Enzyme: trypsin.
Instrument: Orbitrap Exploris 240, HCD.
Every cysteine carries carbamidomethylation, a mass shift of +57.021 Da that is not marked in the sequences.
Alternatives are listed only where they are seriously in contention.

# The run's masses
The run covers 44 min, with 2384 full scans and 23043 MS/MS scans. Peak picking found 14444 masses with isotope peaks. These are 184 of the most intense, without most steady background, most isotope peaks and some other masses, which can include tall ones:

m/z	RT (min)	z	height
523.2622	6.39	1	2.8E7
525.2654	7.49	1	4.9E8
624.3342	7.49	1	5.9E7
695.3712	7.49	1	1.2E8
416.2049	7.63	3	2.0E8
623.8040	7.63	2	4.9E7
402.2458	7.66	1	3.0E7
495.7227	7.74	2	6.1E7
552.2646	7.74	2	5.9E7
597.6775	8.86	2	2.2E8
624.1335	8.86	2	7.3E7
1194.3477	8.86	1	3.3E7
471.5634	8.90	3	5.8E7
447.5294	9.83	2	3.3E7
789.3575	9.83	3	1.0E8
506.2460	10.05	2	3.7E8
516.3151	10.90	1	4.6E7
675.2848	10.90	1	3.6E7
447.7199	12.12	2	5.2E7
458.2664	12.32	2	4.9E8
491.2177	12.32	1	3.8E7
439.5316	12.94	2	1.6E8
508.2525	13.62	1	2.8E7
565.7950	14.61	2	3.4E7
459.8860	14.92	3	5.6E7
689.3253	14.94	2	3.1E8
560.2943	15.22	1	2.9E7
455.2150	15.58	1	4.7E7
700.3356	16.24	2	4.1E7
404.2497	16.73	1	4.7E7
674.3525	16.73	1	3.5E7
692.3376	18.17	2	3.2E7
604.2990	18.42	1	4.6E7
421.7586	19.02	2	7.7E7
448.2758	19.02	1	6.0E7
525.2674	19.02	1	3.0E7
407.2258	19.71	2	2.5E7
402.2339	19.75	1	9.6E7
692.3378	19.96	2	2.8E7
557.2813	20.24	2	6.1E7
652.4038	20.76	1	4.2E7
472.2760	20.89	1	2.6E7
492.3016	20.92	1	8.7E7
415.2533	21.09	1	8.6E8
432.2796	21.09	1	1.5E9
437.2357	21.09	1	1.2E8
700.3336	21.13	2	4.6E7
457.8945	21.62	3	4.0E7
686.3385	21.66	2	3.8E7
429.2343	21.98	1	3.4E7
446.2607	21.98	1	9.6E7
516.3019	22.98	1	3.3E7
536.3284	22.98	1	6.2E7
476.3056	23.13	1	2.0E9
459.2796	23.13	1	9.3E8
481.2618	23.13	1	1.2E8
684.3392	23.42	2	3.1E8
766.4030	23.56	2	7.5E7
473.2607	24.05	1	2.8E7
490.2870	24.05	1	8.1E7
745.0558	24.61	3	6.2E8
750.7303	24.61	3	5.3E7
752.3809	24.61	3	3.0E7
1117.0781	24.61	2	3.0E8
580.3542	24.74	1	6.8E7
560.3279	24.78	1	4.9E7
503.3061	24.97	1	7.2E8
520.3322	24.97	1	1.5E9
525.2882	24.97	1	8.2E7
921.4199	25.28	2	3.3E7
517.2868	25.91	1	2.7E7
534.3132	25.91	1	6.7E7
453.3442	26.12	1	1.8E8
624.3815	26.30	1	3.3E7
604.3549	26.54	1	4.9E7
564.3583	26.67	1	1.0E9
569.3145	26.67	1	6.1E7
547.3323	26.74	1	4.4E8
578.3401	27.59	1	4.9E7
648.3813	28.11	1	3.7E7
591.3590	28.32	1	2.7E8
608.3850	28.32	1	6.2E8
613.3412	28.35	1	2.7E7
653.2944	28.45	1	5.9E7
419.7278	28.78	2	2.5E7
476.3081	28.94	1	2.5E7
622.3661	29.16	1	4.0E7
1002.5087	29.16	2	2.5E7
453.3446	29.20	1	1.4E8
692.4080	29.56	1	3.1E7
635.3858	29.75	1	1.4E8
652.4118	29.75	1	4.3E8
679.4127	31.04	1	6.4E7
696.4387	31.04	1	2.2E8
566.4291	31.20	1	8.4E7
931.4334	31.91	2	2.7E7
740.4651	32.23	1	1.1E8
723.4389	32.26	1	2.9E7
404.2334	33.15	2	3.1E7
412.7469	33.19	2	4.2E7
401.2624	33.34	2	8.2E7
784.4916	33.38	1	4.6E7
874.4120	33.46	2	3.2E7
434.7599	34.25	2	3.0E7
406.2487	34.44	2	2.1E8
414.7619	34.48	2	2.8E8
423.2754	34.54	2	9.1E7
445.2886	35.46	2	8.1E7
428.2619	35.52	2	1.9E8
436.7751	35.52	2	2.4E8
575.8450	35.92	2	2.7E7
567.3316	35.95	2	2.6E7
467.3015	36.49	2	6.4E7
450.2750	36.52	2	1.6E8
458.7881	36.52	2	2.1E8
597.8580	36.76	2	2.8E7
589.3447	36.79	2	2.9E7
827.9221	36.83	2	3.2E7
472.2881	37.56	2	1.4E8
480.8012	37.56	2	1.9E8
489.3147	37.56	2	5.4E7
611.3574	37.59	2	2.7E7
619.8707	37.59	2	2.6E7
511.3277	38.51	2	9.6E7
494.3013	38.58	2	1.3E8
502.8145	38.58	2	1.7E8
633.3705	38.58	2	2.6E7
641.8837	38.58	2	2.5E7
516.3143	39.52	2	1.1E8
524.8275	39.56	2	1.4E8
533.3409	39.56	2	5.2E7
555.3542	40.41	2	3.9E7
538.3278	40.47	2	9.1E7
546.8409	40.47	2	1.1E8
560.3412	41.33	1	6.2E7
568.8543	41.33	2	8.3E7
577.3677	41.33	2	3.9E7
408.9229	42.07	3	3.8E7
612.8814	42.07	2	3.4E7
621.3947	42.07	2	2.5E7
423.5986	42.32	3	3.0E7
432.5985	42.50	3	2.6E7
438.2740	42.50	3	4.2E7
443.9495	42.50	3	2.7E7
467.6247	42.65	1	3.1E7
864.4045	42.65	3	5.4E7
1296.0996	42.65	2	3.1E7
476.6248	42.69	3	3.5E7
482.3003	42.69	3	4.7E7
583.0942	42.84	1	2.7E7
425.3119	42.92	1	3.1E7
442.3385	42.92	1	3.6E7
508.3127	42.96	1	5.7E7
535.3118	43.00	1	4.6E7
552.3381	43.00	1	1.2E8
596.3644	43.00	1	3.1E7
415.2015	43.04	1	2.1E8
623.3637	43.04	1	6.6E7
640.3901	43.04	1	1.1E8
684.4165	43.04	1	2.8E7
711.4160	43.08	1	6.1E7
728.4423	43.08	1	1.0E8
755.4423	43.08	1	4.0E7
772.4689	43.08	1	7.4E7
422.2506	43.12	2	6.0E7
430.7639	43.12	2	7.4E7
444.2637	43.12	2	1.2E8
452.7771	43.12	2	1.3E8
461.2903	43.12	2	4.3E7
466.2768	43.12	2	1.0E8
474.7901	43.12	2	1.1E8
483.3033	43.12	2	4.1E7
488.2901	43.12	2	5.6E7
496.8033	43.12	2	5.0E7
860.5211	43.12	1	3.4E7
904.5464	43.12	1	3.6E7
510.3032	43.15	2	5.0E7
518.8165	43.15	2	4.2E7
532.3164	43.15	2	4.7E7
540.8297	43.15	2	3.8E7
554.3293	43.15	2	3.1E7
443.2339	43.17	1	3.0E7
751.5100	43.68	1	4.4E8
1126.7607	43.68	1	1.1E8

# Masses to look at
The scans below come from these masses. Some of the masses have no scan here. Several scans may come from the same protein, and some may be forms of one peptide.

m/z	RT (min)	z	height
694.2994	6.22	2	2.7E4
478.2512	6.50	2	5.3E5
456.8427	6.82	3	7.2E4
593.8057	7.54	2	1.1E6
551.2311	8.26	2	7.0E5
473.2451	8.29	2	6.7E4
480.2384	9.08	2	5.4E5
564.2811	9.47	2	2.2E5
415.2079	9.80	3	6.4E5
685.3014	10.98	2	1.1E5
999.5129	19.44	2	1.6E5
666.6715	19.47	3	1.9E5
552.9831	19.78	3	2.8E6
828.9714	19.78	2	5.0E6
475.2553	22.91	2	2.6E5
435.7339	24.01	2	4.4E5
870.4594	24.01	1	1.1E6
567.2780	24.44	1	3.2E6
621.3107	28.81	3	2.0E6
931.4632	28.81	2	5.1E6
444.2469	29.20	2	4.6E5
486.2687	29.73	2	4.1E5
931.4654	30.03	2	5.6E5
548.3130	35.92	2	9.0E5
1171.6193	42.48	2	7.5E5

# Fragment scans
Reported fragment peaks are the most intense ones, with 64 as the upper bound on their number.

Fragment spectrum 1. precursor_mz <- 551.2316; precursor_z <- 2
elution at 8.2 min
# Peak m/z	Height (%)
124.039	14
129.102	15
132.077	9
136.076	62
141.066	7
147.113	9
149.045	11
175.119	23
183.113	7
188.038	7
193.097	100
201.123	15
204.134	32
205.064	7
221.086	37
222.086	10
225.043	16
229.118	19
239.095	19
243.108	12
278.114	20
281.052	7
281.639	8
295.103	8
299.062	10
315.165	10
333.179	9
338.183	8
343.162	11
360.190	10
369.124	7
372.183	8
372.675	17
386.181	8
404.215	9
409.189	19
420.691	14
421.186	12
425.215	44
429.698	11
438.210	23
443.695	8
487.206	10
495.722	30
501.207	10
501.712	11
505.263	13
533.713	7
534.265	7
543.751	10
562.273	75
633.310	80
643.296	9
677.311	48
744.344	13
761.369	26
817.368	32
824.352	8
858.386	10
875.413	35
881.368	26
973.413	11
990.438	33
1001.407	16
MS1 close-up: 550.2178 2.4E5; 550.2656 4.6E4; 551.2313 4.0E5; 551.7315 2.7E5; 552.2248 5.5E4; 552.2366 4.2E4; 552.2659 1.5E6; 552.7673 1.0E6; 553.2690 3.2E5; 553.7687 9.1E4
What each peak is: y1-H2O at 129.102; imm. Y at 136.076; y1 at 147.113; a2 at 193.097; y2 at 204.134; b3 at 278.114; y3-H2O at 315.165; y3 at 333.179; y4 at 404.215; y5 at 505.263; y7 at 677.311; y9-CH4SO at 817.368; y8 at 824.352; y9 at 881.368
Best candidate: GYGM(+15.99)GDTAEGK 0.99

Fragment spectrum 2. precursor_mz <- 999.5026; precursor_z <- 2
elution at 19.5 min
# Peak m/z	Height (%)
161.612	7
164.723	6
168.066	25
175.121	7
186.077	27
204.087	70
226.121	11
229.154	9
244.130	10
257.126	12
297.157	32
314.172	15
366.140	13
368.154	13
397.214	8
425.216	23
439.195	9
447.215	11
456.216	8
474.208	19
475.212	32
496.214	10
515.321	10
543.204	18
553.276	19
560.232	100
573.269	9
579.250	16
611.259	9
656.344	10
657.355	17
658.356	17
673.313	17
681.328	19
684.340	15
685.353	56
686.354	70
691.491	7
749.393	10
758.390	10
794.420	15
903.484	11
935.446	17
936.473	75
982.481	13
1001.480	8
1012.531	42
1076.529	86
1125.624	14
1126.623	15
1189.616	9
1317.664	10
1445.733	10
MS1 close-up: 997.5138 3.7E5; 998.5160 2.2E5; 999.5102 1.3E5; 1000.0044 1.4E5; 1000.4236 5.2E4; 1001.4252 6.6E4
What each peak is: b3 at 226.121; b4 at 297.157; b5 at 425.216; y5 at 515.321; b6 at 553.276; b7 at 681.328; y7 at 749.393; y10-CH4SO at 1012.531; y10 at 1076.529; y11-CH4SO at 1125.624; y11-CH4SO iso1 at 1126.623; y11 at 1189.616; y12 at 1317.664; y13 at 1445.733
Best candidate: GAPAQQQQLPTESM(+15.99)GPTLK 0.99

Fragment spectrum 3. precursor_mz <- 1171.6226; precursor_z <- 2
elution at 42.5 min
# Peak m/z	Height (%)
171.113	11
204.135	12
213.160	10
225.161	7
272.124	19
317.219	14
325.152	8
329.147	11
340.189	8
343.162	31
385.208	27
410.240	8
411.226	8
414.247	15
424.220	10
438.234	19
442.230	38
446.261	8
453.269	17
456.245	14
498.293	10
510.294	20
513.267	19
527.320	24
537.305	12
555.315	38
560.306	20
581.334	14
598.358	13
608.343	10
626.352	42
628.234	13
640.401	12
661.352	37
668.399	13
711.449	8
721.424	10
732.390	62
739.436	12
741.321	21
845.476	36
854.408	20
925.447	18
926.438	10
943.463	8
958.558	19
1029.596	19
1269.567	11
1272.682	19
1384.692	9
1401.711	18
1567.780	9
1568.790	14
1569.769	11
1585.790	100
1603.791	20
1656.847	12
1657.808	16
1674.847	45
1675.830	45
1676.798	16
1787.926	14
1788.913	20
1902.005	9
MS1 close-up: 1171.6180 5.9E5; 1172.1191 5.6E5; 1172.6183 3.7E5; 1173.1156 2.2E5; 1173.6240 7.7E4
What each peak is: b2 at 171.113; y2 at 204.135; int VL at 213.160; int GDV at 272.124; y3 at 317.219; b4-H2O at 325.152; b4 at 343.162; int IGDV at 385.208; b5-H2O at 424.220; b5 at 442.230; y4 at 446.261; a6 at 527.320; b6-H2O at 537.305; b6 at 555.315; y5 at 560.306; a7 at 640.401; y6 at 661.352; b7 at 668.399; b8-H2O at 721.424; y7 at 732.390; b8 at 739.436; y8 at 845.476; y9 at 958.558; y10 at 1029.596; y12 at 1272.682; y14-H2O at 1585.790; y14 at 1603.791; y15-NH3 at 1657.808; y15 at 1674.847; y16 at 1787.926
Best candidate: GIGDVLIAW(+15.99)ENEALLATNELGK 0.75

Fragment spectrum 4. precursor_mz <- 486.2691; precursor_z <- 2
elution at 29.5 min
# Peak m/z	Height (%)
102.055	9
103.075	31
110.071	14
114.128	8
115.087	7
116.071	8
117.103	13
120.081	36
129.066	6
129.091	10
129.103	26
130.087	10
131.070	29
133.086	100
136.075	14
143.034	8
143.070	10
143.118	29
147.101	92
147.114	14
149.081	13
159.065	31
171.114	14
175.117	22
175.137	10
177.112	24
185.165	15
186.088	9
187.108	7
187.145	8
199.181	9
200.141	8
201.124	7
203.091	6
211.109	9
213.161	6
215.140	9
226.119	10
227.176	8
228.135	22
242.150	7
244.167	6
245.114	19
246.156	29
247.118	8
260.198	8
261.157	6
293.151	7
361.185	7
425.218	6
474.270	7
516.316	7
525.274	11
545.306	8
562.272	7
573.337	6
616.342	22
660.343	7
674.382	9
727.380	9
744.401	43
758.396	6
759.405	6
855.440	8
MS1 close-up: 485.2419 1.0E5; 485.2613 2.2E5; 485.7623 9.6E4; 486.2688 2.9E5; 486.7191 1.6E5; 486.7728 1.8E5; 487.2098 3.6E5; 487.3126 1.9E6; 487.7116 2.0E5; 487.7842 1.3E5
What each peak is: y1 at 175.117; a2 at 200.141; b2-NH3 at 211.109; b2 at 228.135; y2 at 246.156; y3 at 361.185; y4 at 474.270; y5 at 545.306; y6 at 616.342; y7-NH3 at 727.380; y7 at 744.401; y8-NH3 at 855.440
Best candidate: VQQAALDAR 0.99

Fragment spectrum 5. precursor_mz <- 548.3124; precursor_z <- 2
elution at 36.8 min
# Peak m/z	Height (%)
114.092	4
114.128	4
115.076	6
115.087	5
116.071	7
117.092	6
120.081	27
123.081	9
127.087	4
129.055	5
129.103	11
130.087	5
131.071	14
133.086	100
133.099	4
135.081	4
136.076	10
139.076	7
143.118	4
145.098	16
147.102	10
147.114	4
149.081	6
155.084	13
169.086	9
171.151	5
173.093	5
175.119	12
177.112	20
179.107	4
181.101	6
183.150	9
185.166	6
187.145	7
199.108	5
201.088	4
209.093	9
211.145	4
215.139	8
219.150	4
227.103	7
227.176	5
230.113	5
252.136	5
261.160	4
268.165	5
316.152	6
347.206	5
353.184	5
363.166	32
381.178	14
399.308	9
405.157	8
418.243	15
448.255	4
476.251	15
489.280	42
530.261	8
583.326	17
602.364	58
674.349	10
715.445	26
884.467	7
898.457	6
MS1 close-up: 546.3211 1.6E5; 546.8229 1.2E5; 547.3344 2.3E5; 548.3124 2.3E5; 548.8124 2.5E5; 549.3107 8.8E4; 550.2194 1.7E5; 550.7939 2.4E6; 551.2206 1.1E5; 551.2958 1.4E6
What each peak is: y1 at 175.119; b2 at 209.093; a3 at 252.136; y3 at 347.206; a4 at 353.184; b4-H2O at 363.166; b4 at 381.178; y4 at 418.243; b5-H2O at 476.251; y5 at 489.280; y6 at 602.364; y7 at 715.445
Best candidate: (-17.03)-QPATLLAAATR 0.99

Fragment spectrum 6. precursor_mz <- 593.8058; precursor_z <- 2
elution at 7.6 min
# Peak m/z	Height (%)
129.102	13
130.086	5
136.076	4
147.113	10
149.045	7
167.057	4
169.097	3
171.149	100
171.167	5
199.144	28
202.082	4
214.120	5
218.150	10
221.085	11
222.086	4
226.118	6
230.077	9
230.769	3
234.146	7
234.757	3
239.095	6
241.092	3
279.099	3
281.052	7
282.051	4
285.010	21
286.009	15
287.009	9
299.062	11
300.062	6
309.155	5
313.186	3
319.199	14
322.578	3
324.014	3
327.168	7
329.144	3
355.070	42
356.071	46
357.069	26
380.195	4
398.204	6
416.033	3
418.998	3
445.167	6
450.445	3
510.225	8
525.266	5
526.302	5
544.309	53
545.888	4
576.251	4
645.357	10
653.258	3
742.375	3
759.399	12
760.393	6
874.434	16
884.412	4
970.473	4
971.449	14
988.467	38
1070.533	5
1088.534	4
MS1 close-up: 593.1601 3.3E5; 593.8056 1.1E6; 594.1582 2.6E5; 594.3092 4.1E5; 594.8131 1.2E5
What each peak is: y1-H2O at 129.102; y1-NH3 at 130.086; y1 at 147.113; a2 at 171.149; b2 at 199.144; int ND-CO at 202.082; int VN at 214.120; y2 at 218.150; int PQ at 226.118; int ND at 230.077; int TPQ-H2O at 309.155; b3 at 313.186; y3 at 319.199; int TPQ at 327.168; int VND at 329.144; int PQTA at 398.204; int NDNT at 445.167; y5-H2O at 526.302; y5 at 544.309; y6 at 645.357; y7-NH3 at 742.375; y7 at 759.399; y8 at 874.434; y9-NH3 at 971.449; y9 at 988.467
Best candidate: VVNDNTPQTAK 0.99

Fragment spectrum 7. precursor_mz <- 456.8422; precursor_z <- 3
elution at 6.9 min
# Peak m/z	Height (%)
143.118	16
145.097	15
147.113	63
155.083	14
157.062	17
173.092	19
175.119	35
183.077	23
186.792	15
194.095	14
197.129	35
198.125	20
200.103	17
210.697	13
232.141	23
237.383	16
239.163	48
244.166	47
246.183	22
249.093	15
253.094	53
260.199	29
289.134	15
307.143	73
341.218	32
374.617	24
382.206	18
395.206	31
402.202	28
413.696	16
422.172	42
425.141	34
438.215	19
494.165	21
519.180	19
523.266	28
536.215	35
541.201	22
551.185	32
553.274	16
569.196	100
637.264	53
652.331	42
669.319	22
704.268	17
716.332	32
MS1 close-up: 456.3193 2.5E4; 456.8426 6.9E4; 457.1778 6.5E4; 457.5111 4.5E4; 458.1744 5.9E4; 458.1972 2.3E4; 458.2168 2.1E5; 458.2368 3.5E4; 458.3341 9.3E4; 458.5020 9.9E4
What each peak is: y1 at 147.113; b2 at 253.094; y2-H2O at 289.134; y2 at 307.143; y3 at 422.172; b4 at 425.141; b5-H2O at 494.165; y4 at 536.215; a6 at 541.201; b6-H2O at 551.185; b6 at 569.196; y5 at 637.264
Best candidate: HDGDSGYTNDCK 0.99

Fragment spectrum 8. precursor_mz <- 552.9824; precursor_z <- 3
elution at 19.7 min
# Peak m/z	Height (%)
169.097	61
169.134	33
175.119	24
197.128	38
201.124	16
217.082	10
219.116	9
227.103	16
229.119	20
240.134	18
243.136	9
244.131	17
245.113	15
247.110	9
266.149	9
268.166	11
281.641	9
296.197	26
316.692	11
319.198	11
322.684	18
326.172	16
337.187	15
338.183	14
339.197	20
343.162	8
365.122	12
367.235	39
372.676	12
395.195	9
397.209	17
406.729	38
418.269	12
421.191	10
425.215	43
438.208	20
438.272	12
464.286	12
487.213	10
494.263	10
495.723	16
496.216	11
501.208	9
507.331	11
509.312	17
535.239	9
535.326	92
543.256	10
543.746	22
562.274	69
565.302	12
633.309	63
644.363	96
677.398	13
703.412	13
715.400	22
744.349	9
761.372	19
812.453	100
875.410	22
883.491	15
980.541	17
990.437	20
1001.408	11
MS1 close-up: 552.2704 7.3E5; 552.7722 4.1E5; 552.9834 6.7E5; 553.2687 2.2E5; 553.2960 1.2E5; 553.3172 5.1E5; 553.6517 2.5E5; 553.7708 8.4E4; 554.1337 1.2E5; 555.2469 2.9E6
What each peak is: y4-NH3++ at 201.124; b3 at 240.134; int PAP at 266.149; int APV at 268.166; int PVV at 296.197; y3 at 319.198; y6++ at 322.684; int PEV at 326.172; int APAP at 337.187; int APVV at 367.235; int PAPE at 395.195; int APEV at 397.209; y8++ at 406.729; y4 at 418.269; b5 at 438.272; int PVVAP at 464.286; int PAPEV at 494.263; b6 at 509.312; int PVVAPA at 535.326; int PAPEVA at 565.302; y6 at 644.363; b8 at 677.398; y7 at 715.400; y8 at 812.453; y9 at 883.491; y10 at 980.541
Best candidate: AAPVVAPAPAPAPEVATK 0.99

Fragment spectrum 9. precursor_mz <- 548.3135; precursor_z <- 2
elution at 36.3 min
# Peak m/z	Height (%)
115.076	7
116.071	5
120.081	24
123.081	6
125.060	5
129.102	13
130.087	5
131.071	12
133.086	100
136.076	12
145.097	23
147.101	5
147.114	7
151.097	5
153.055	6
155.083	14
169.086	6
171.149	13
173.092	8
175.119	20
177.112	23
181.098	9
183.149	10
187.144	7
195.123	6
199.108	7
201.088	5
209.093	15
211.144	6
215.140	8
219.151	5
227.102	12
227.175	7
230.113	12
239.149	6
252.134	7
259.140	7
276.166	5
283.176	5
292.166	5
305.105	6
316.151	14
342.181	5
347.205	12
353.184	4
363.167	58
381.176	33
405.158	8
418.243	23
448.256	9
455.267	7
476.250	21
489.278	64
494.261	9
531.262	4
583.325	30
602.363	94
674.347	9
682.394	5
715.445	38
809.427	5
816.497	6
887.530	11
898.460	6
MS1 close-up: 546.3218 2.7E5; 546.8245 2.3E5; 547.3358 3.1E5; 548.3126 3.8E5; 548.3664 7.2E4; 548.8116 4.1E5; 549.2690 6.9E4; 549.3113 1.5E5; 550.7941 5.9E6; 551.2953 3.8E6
Same precursor as scan 5. The peaks in common include that scan's b2, b4, y1, y3, y4, y5, y6 and y7.
What each peak is: int AT-CO at 145.097; int AT-H2O at 155.083; int AT at 173.092; y1 at 175.119; a2 at 181.098; int TL-CO at 187.144; b2 at 209.093; int TL at 215.140; int LL at 227.175; a3 at 252.134; y2-NH3 at 259.140; y2 at 276.166; y3 at 347.205; a4 at 353.184; b4-H2O at 363.167; b4 at 381.176; y4 at 418.243; b5-H2O at 476.250; y5 at 489.278; b5 at 494.261; y6 at 602.363; y7 at 715.445; y8 at 816.497; y9 at 887.530
Best candidate: (-17.03)-QPATLLAAATR 0.99

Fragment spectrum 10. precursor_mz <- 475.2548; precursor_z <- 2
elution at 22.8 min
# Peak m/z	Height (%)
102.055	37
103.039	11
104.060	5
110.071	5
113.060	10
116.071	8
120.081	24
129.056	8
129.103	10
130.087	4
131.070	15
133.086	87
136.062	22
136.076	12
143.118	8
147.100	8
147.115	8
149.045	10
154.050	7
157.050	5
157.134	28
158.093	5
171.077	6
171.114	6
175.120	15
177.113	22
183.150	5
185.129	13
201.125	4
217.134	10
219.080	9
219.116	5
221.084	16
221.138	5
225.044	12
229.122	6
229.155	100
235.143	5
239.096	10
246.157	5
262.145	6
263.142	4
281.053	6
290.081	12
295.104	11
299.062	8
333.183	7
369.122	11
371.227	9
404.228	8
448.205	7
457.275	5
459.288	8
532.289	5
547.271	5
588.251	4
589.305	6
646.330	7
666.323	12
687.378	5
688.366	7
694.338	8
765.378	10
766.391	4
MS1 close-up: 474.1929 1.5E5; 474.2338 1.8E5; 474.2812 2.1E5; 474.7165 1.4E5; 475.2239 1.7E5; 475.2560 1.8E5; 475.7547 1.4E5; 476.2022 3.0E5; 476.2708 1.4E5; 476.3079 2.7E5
What each peak is: imm. F at 120.081; y1-H2O at 129.103; y1-NH3 at 130.087; y1 at 147.115; a2 at 157.134; b2 at 185.129; y2 at 262.145; y3 at 333.183; y4 at 448.205; y5 at 547.271; b7 at 688.366; y6 at 694.338; y7 at 765.378
Best candidate: ALAFVDADK 0.99

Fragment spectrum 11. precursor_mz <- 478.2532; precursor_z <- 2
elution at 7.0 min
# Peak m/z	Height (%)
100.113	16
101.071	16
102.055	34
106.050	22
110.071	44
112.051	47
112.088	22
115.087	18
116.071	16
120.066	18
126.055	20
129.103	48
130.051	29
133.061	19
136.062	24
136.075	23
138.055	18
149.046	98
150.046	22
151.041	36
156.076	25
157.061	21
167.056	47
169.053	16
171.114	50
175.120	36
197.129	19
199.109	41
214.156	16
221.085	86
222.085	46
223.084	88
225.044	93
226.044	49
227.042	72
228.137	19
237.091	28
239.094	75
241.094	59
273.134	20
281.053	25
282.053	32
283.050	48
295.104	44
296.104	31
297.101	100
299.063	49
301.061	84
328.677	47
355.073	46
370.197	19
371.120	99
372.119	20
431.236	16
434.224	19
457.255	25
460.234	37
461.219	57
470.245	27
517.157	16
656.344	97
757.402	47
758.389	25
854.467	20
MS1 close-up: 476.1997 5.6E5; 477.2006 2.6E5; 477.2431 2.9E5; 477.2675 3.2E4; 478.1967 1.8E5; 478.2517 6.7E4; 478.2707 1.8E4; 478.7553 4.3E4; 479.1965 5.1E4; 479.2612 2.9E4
What each peak is: imm. Q at 101.071; imm. R-NH3 at 112.088; a2 at 171.114; y1 at 175.120; b2 at 199.109; y5++ at 328.677; y6-H2O++ at 370.197; y3 at 431.236; y5 at 656.344; y6 at 757.402
Best candidate: TPTPQQQR 0.90

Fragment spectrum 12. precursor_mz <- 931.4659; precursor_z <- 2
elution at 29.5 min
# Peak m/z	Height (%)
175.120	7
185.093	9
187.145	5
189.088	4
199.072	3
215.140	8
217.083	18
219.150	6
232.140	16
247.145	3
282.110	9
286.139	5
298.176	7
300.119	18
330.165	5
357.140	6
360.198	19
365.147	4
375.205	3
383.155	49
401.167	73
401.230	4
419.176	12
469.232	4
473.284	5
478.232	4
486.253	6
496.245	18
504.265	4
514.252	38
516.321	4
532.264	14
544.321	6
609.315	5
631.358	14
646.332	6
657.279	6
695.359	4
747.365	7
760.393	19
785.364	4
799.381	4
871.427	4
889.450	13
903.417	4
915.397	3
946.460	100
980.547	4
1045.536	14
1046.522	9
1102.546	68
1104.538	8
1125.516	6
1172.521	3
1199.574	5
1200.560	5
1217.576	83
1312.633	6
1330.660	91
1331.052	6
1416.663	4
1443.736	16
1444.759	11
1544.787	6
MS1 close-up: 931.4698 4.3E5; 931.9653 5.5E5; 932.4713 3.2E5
What each peak is: y1 at 175.120; int TI-CO at 187.145; a2 at 189.088; b2-H2O at 199.072; int TI at 215.140; b2 at 217.083; y2 at 232.140; int IDG at 286.139; b3-H2O at 300.119; y3 at 360.198; b4-H2O at 401.167; b4 at 419.176; y4 at 473.284; a5 at 504.265; b5-H2O at 514.252; b5 at 532.264; y5 at 544.321; y6 at 631.358; y7 at 760.393; b8-H2O at 799.381; y8-H2O at 871.427; y8 at 889.450; y9 at 946.460; y10 at 1045.536; b11 at 1102.546; y12-H2O at 1199.574; y12-NH3 at 1200.560; y12 at 1217.576; y13-H2O at 1312.633; y13 at 1330.660; y14 at 1443.736; y15 at 1544.787
Best candidate: DTTTIIDGVGEESAIQGR 0.99

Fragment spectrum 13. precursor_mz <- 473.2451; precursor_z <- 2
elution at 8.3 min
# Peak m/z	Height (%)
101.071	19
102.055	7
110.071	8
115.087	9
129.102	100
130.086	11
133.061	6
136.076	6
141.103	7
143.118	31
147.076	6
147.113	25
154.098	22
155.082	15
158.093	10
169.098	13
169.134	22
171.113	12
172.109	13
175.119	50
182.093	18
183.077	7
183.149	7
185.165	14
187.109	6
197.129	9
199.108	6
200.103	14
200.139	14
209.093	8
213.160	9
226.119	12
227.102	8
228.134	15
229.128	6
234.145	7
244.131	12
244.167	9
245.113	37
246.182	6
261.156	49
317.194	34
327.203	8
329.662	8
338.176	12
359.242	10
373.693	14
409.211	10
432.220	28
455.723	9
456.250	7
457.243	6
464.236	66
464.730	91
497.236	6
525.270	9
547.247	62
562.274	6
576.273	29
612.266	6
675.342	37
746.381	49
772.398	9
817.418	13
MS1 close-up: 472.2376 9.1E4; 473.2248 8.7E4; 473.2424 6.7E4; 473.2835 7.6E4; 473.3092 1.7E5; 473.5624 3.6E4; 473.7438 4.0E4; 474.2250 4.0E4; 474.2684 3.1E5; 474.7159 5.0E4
What each peak is: a1 at 101.071; imm. E at 102.055; y1-H2O at 129.102; y1-NH3 at 130.086; y1 at 147.113; a2 at 172.109; b2-H2O at 182.093; b2-NH3 at 183.077; b2 at 200.103; y2 at 246.182; y6++ at 373.693; y7++ at 409.211; precursor-H2O++ at 464.236; precursor-NH3++ at 464.730; y6 at 746.381; y7 at 817.418
Best candidate: QAWEGQVK 0.45

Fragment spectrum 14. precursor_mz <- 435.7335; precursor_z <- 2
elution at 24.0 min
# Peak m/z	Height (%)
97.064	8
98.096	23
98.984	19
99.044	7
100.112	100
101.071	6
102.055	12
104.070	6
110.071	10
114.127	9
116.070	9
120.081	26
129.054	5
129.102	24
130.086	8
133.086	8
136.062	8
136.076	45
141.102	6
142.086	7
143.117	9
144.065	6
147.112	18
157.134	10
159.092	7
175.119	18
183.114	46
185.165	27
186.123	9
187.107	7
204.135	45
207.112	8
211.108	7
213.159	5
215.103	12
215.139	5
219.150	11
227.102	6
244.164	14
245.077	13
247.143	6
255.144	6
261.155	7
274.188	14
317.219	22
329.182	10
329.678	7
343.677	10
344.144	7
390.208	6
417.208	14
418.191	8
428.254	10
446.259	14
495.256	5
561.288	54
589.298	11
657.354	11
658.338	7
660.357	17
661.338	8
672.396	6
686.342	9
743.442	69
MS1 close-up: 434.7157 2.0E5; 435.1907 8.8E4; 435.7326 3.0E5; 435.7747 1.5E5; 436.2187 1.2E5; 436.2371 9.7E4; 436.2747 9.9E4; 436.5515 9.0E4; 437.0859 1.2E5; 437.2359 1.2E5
What each peak is: imm. Q at 101.071; imm. E at 102.055; y1-H2O at 129.102; y1-NH3 at 130.086; y1 at 147.112; a2 at 183.114; y2-H2O at 186.123; y2-NH3 at 187.107; y2 at 204.135; b2 at 211.108; y3 at 317.219; int VDE at 344.144; y4-H2O at 428.254; y4 at 446.259; y5 at 561.288; y6 at 660.357
Best candidate: (-17.03)-QVVDELGK 0.99

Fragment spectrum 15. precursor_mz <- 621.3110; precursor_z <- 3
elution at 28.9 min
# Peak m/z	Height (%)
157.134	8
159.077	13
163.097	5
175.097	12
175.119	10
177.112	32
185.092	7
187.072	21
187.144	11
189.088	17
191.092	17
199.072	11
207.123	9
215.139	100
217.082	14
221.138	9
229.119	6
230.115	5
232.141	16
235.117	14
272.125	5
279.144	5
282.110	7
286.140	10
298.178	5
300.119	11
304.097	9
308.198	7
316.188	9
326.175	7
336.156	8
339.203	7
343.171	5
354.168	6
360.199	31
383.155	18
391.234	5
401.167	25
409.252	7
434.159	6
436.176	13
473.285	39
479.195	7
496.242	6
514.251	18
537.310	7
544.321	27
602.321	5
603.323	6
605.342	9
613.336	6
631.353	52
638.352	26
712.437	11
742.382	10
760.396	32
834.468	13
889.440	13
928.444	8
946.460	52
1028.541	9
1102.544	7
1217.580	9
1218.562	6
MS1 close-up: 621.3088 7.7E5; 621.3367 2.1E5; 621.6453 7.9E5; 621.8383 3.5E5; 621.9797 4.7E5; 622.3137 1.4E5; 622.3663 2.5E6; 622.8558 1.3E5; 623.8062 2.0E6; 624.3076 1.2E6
Same neutral mass as scan 12, at another charge. Recurring here: that scan's y3, y4, y5, y6, y7, y8, y9 and y12.
What each peak is: int SA at 159.077; y1 at 175.119; int GE at 187.072; int TI-CO at 187.144; a2 at 189.088; b2-H2O at 199.072; int TI at 215.139; b2 at 217.082; int ID at 229.119; y2 at 232.141; int DGV at 272.125; int IDG at 286.140; int TTI-H2O at 298.178; b3-H2O at 300.119; int TTI at 316.188; y3-NH3 at 343.171; y3 at 360.199; b4-H2O at 401.167; y4 at 473.285; b5-H2O at 514.251; y5 at 544.321; y6 at 631.353; y7-H2O at 742.382; y7 at 760.396; y8 at 889.440; y9-H2O at 928.444; y9 at 946.460; y12 at 1217.580
Best candidate: DTTTIIDGVGEESAIQGR 0.99

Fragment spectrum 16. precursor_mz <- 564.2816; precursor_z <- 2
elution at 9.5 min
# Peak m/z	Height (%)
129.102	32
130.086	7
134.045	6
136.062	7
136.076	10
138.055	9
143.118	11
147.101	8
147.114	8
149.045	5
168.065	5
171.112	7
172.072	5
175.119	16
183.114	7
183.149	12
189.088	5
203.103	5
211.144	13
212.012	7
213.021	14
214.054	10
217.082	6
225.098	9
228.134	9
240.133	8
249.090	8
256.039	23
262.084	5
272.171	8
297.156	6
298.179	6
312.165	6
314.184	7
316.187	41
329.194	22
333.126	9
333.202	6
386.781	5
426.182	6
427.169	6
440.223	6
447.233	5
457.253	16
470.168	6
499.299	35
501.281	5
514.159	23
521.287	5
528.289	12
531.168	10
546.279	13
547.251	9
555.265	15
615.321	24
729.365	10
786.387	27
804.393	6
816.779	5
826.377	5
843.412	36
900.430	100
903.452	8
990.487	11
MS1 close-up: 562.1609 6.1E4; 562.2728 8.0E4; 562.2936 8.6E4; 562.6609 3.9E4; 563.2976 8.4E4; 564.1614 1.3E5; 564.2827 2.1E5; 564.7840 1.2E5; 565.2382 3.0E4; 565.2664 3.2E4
What each peak is: int GGG at 172.072; y1 at 175.119; b3 at 228.134; y2 at 272.171; y3-NH3 at 312.165; y3 at 329.194; y4-NH3 at 440.223; y4 at 457.253; y5 at 528.289; y6 at 615.321; y7 at 729.365; y8 at 786.387; y9-NH3 at 826.377; y9 at 843.412; y10 at 900.430
Best candidate: GGLGGGNSAQGPR 0.99

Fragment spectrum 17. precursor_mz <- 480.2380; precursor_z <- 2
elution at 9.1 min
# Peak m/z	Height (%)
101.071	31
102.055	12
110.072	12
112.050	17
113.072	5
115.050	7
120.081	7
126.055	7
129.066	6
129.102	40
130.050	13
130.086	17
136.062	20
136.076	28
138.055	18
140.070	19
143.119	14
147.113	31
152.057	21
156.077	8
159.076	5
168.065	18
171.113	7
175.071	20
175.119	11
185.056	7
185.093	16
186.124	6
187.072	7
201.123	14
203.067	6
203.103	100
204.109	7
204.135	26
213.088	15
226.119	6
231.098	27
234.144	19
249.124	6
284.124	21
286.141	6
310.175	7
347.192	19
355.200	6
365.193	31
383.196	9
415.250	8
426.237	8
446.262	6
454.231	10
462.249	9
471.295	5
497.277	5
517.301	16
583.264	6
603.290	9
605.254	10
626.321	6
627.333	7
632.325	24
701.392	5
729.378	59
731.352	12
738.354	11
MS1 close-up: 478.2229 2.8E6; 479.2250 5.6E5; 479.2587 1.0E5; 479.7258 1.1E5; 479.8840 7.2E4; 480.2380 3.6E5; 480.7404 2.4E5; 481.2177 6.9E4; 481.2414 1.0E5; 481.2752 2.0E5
What each peak is: imm. E at 102.055; y1-H2O at 129.102; y1-NH3 at 130.086; y1 at 147.113; a2 at 203.103; b2-H2O at 213.088; b2 at 231.098; int PDA at 284.124; int DAV at 286.141; y3 at 347.192; y7++ at 365.193; int PDAV at 383.196; y4 at 446.262; int PDAVA at 454.231; y5 at 517.301; y6 at 632.325; y7 at 729.378
Best candidate: TEPDAVAEK 0.99

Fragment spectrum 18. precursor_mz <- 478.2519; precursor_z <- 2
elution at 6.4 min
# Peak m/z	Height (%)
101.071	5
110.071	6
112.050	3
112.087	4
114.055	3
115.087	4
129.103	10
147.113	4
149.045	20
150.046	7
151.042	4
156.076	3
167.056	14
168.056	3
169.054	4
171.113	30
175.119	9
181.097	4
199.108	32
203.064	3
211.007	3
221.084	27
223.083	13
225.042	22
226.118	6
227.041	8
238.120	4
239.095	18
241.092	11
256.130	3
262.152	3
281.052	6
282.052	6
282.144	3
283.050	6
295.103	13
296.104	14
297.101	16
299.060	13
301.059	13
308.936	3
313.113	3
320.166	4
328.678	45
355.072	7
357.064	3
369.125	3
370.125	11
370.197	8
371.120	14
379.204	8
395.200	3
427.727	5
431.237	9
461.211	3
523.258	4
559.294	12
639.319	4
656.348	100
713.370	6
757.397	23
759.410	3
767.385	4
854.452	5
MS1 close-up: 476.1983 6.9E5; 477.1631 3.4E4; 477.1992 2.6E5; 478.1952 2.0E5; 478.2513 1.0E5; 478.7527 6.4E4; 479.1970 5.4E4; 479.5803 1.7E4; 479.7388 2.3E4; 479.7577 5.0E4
Same precursor as scan 11. Recurring here: scan 11's b2, y1, y3, y5, y5++ and y6.
What each peak is: imm. Q at 101.071; imm. R-NH3 at 112.087; a2 at 171.113; y1 at 175.119; b2-H2O at 181.097; b2 at 199.108; int PQ at 226.118; b3-H2O at 282.144; y5-NH3++ at 320.166; y5++ at 328.678; y6-H2O++ at 370.197; y6++ at 379.204; y7++ at 427.727; y3 at 431.237; y4 at 559.294; y5-NH3 at 639.319; y5 at 656.348; y6 at 757.397; y7 at 854.452
Best candidate: TPTPQQQR 0.99

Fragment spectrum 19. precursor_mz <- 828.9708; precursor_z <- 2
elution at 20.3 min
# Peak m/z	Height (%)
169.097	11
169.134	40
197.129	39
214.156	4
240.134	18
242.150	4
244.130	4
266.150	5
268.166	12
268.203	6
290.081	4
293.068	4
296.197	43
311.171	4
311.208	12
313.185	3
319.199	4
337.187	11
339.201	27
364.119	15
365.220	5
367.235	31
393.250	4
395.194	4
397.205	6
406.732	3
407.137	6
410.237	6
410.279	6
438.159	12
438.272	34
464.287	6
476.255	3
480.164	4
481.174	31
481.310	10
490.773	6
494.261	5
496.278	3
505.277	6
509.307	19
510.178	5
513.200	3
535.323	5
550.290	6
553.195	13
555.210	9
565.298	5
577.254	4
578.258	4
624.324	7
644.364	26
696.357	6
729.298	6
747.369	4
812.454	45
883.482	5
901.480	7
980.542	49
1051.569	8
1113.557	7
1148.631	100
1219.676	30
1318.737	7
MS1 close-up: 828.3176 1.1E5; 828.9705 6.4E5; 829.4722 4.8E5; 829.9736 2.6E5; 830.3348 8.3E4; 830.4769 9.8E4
The same neutral mass as scan 8, at another charge. Recurring here: that scan's b3, b5, b6, y3, y6, y8, y9 and y10.
What each peak is: int AP at 169.097; int PV-CO at 169.134; int PV at 197.129; b3 at 240.134; int PAP at 266.150; int APV at 268.166; int PVV at 296.197; a4 at 311.208; y3 at 319.199; int APAP at 337.187; b4 at 339.201; int APVV at 367.235; int PAPE at 395.194; int APEV at 397.205; a5 at 410.279; b5 at 438.272; int PVVAP at 464.287; a6 at 481.310; y10++ at 490.773; int PAPEV at 494.261; int PAPAPA at 505.277; b6 at 509.307; int PVVAPA at 535.323; int PAPEVA at 565.298; y6 at 644.364; y8 at 812.454; y9 at 883.482; y10 at 980.542; y11 at 1051.569; y12 at 1148.631; y13 at 1219.676; y14 at 1318.737
Best candidate: AAPVVAPAPAPAPEVATK 0.99

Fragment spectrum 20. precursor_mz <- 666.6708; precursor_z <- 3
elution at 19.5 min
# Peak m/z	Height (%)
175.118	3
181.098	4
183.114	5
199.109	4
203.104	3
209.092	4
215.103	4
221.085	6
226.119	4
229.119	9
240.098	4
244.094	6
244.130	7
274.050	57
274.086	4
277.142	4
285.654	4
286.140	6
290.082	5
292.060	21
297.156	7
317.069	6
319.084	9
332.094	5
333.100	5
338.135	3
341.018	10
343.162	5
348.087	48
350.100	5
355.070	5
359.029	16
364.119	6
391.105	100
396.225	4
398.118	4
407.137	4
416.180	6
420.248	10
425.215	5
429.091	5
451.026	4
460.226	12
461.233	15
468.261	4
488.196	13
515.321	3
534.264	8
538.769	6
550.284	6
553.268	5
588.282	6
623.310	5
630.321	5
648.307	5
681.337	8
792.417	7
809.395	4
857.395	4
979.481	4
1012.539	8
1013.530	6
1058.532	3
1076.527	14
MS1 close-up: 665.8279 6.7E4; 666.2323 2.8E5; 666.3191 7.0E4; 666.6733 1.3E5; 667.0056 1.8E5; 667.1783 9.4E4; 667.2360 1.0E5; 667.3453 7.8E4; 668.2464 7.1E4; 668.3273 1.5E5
The same neutral mass as scan 2, at another charge and at about the same time. Recurring here: scan 2's b3, b4, b5, b6, b7, y5 and y10.
What each peak is: b3 at 226.119; b4 at 297.156; b5 at 425.215; y5 at 515.321; y10++ at 538.769; b6 at 553.268; b7 at 681.337; b8 at 809.395; y9 at 979.481; y10-CH4SO at 1012.539; y10-H2O at 1058.532; y10 at 1076.527
Best candidate: GAPAQQQQLPTESM(+15.99)GPTLK 0.90

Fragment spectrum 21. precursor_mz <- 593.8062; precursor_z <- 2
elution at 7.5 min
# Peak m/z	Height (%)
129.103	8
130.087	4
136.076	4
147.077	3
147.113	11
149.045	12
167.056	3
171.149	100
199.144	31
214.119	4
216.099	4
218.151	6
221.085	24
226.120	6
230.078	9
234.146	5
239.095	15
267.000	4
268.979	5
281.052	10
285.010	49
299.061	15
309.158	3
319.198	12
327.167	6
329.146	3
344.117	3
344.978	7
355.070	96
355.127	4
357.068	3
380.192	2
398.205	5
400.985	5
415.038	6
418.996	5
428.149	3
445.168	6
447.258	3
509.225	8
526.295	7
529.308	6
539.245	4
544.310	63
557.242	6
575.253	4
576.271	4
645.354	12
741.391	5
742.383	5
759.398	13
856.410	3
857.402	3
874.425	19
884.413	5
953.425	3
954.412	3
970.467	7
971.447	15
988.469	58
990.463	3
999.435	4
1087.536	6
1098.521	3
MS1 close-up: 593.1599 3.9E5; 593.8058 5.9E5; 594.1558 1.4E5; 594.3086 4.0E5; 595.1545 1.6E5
The same precursor as scan 6 and at about the same time. Recurring here: scan 6's y1, y2, y3, y5, y6, y7, y8 and y9.
What each peak is: y1-H2O at 129.103; y1-NH3 at 130.087; y1 at 147.113; a2 at 171.149; b2 at 199.144; int VN at 214.119; int NT at 216.099; y2 at 218.151; int PQ at 226.120; int ND at 230.078; int TPQ-H2O at 309.158; y3 at 319.198; int TPQ at 327.167; int VND at 329.146; int NDN at 344.117; int PQTA at 398.205; int NDNT at 445.168; y4 at 447.258; y5-H2O at 526.295; y5 at 544.310; y6 at 645.354; y7-H2O at 741.391; y7 at 759.398; y8-H2O at 856.410; y8-NH3 at 857.402; y8 at 874.425; y9-H2O at 970.467; y9-NH3 at 971.447; y9 at 988.469; y10 at 1087.536
Best candidate: VVNDNTPQTAK 0.99

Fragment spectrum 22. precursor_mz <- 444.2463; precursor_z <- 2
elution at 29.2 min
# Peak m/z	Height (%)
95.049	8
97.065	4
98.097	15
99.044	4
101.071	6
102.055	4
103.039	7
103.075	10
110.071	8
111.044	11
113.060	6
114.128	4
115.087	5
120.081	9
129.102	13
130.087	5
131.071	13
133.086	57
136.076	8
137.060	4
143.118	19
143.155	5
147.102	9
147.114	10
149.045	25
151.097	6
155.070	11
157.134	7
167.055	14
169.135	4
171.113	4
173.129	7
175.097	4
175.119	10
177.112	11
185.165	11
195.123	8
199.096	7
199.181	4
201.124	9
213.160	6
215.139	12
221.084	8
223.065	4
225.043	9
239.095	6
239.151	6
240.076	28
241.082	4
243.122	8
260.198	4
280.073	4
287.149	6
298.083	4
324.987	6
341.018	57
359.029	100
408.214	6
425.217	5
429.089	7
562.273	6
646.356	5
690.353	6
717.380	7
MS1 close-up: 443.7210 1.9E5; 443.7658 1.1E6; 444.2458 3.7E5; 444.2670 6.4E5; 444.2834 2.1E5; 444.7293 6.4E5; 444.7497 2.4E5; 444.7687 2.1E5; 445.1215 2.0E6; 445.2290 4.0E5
What each peak is: a1 at 101.071; imm. E at 102.055; y1-H2O at 129.102; y1-NH3 at 130.087; y1 at 147.114
Best candidate: QVVDELGK 0.60

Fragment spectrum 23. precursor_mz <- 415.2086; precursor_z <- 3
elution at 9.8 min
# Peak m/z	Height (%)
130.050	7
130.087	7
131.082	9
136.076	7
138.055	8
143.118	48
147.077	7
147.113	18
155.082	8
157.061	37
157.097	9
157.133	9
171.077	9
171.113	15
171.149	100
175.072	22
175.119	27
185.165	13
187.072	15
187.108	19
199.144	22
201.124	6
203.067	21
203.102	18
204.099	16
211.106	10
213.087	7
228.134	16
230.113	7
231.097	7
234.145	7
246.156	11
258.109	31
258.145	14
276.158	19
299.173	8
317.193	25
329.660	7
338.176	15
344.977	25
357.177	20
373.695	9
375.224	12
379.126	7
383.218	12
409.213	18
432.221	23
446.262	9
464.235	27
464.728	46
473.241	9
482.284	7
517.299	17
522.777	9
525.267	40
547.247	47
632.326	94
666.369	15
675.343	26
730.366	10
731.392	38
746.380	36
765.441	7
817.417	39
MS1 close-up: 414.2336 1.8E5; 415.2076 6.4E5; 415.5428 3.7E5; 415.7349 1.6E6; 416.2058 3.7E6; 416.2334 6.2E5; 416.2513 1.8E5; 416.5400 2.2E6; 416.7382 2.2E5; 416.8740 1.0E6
What each peak is: a2 at 157.097; y1 at 175.119; y2 at 246.156; a3 at 258.145; y6-NH3++ at 357.177; y3 at 383.218; y4 at 482.284; y6-CH4SO at 666.369; y6 at 730.366; y7-CH4SO at 765.441
Best candidate: PSTEVTM(+15.99)VHAR 0.40

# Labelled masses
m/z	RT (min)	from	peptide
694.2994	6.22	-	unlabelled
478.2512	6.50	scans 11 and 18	TPTPQQQR
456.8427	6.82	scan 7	HDGDSGYTNDCK
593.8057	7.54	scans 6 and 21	VVNDNTPQTAK
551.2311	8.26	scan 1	GYGM(+15.99)GDTAEGK
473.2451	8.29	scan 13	QAWEGQVK (only a guess)
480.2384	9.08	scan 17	TEPDAVAEK
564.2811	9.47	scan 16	GGLGGGNSAQGPR
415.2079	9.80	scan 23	PSTEVTM(+15.99)VHAR (only a guess)
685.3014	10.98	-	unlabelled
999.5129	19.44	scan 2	GAPAQQQQLPTESM(+15.99)GPTLK
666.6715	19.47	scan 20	GAPAQQQQLPTESM(+15.99)GPTLK
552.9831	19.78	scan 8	AAPVVAPAPAPAPEVATK
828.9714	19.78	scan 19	AAPVVAPAPAPAPEVATK
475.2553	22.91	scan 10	ALAFVDADK
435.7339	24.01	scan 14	(-17.03)-QVVDELGK
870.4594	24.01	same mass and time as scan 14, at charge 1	(-17.03)-QVVDELGK
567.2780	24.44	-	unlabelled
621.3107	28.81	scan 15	DTTTIIDGVGEESAIQGR
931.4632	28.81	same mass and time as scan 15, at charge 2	DTTTIIDGVGEESAIQGR
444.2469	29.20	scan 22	QVVDELGK (uncertain)
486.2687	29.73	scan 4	VQQAALDAR
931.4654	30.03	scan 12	DTTTIIDGVGEESAIQGR
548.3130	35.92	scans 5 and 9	(-17.03)-QPATLLAAATR
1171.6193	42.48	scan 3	GIGDVLIAW(+15.99)ENEALLATNELGK (uncertain)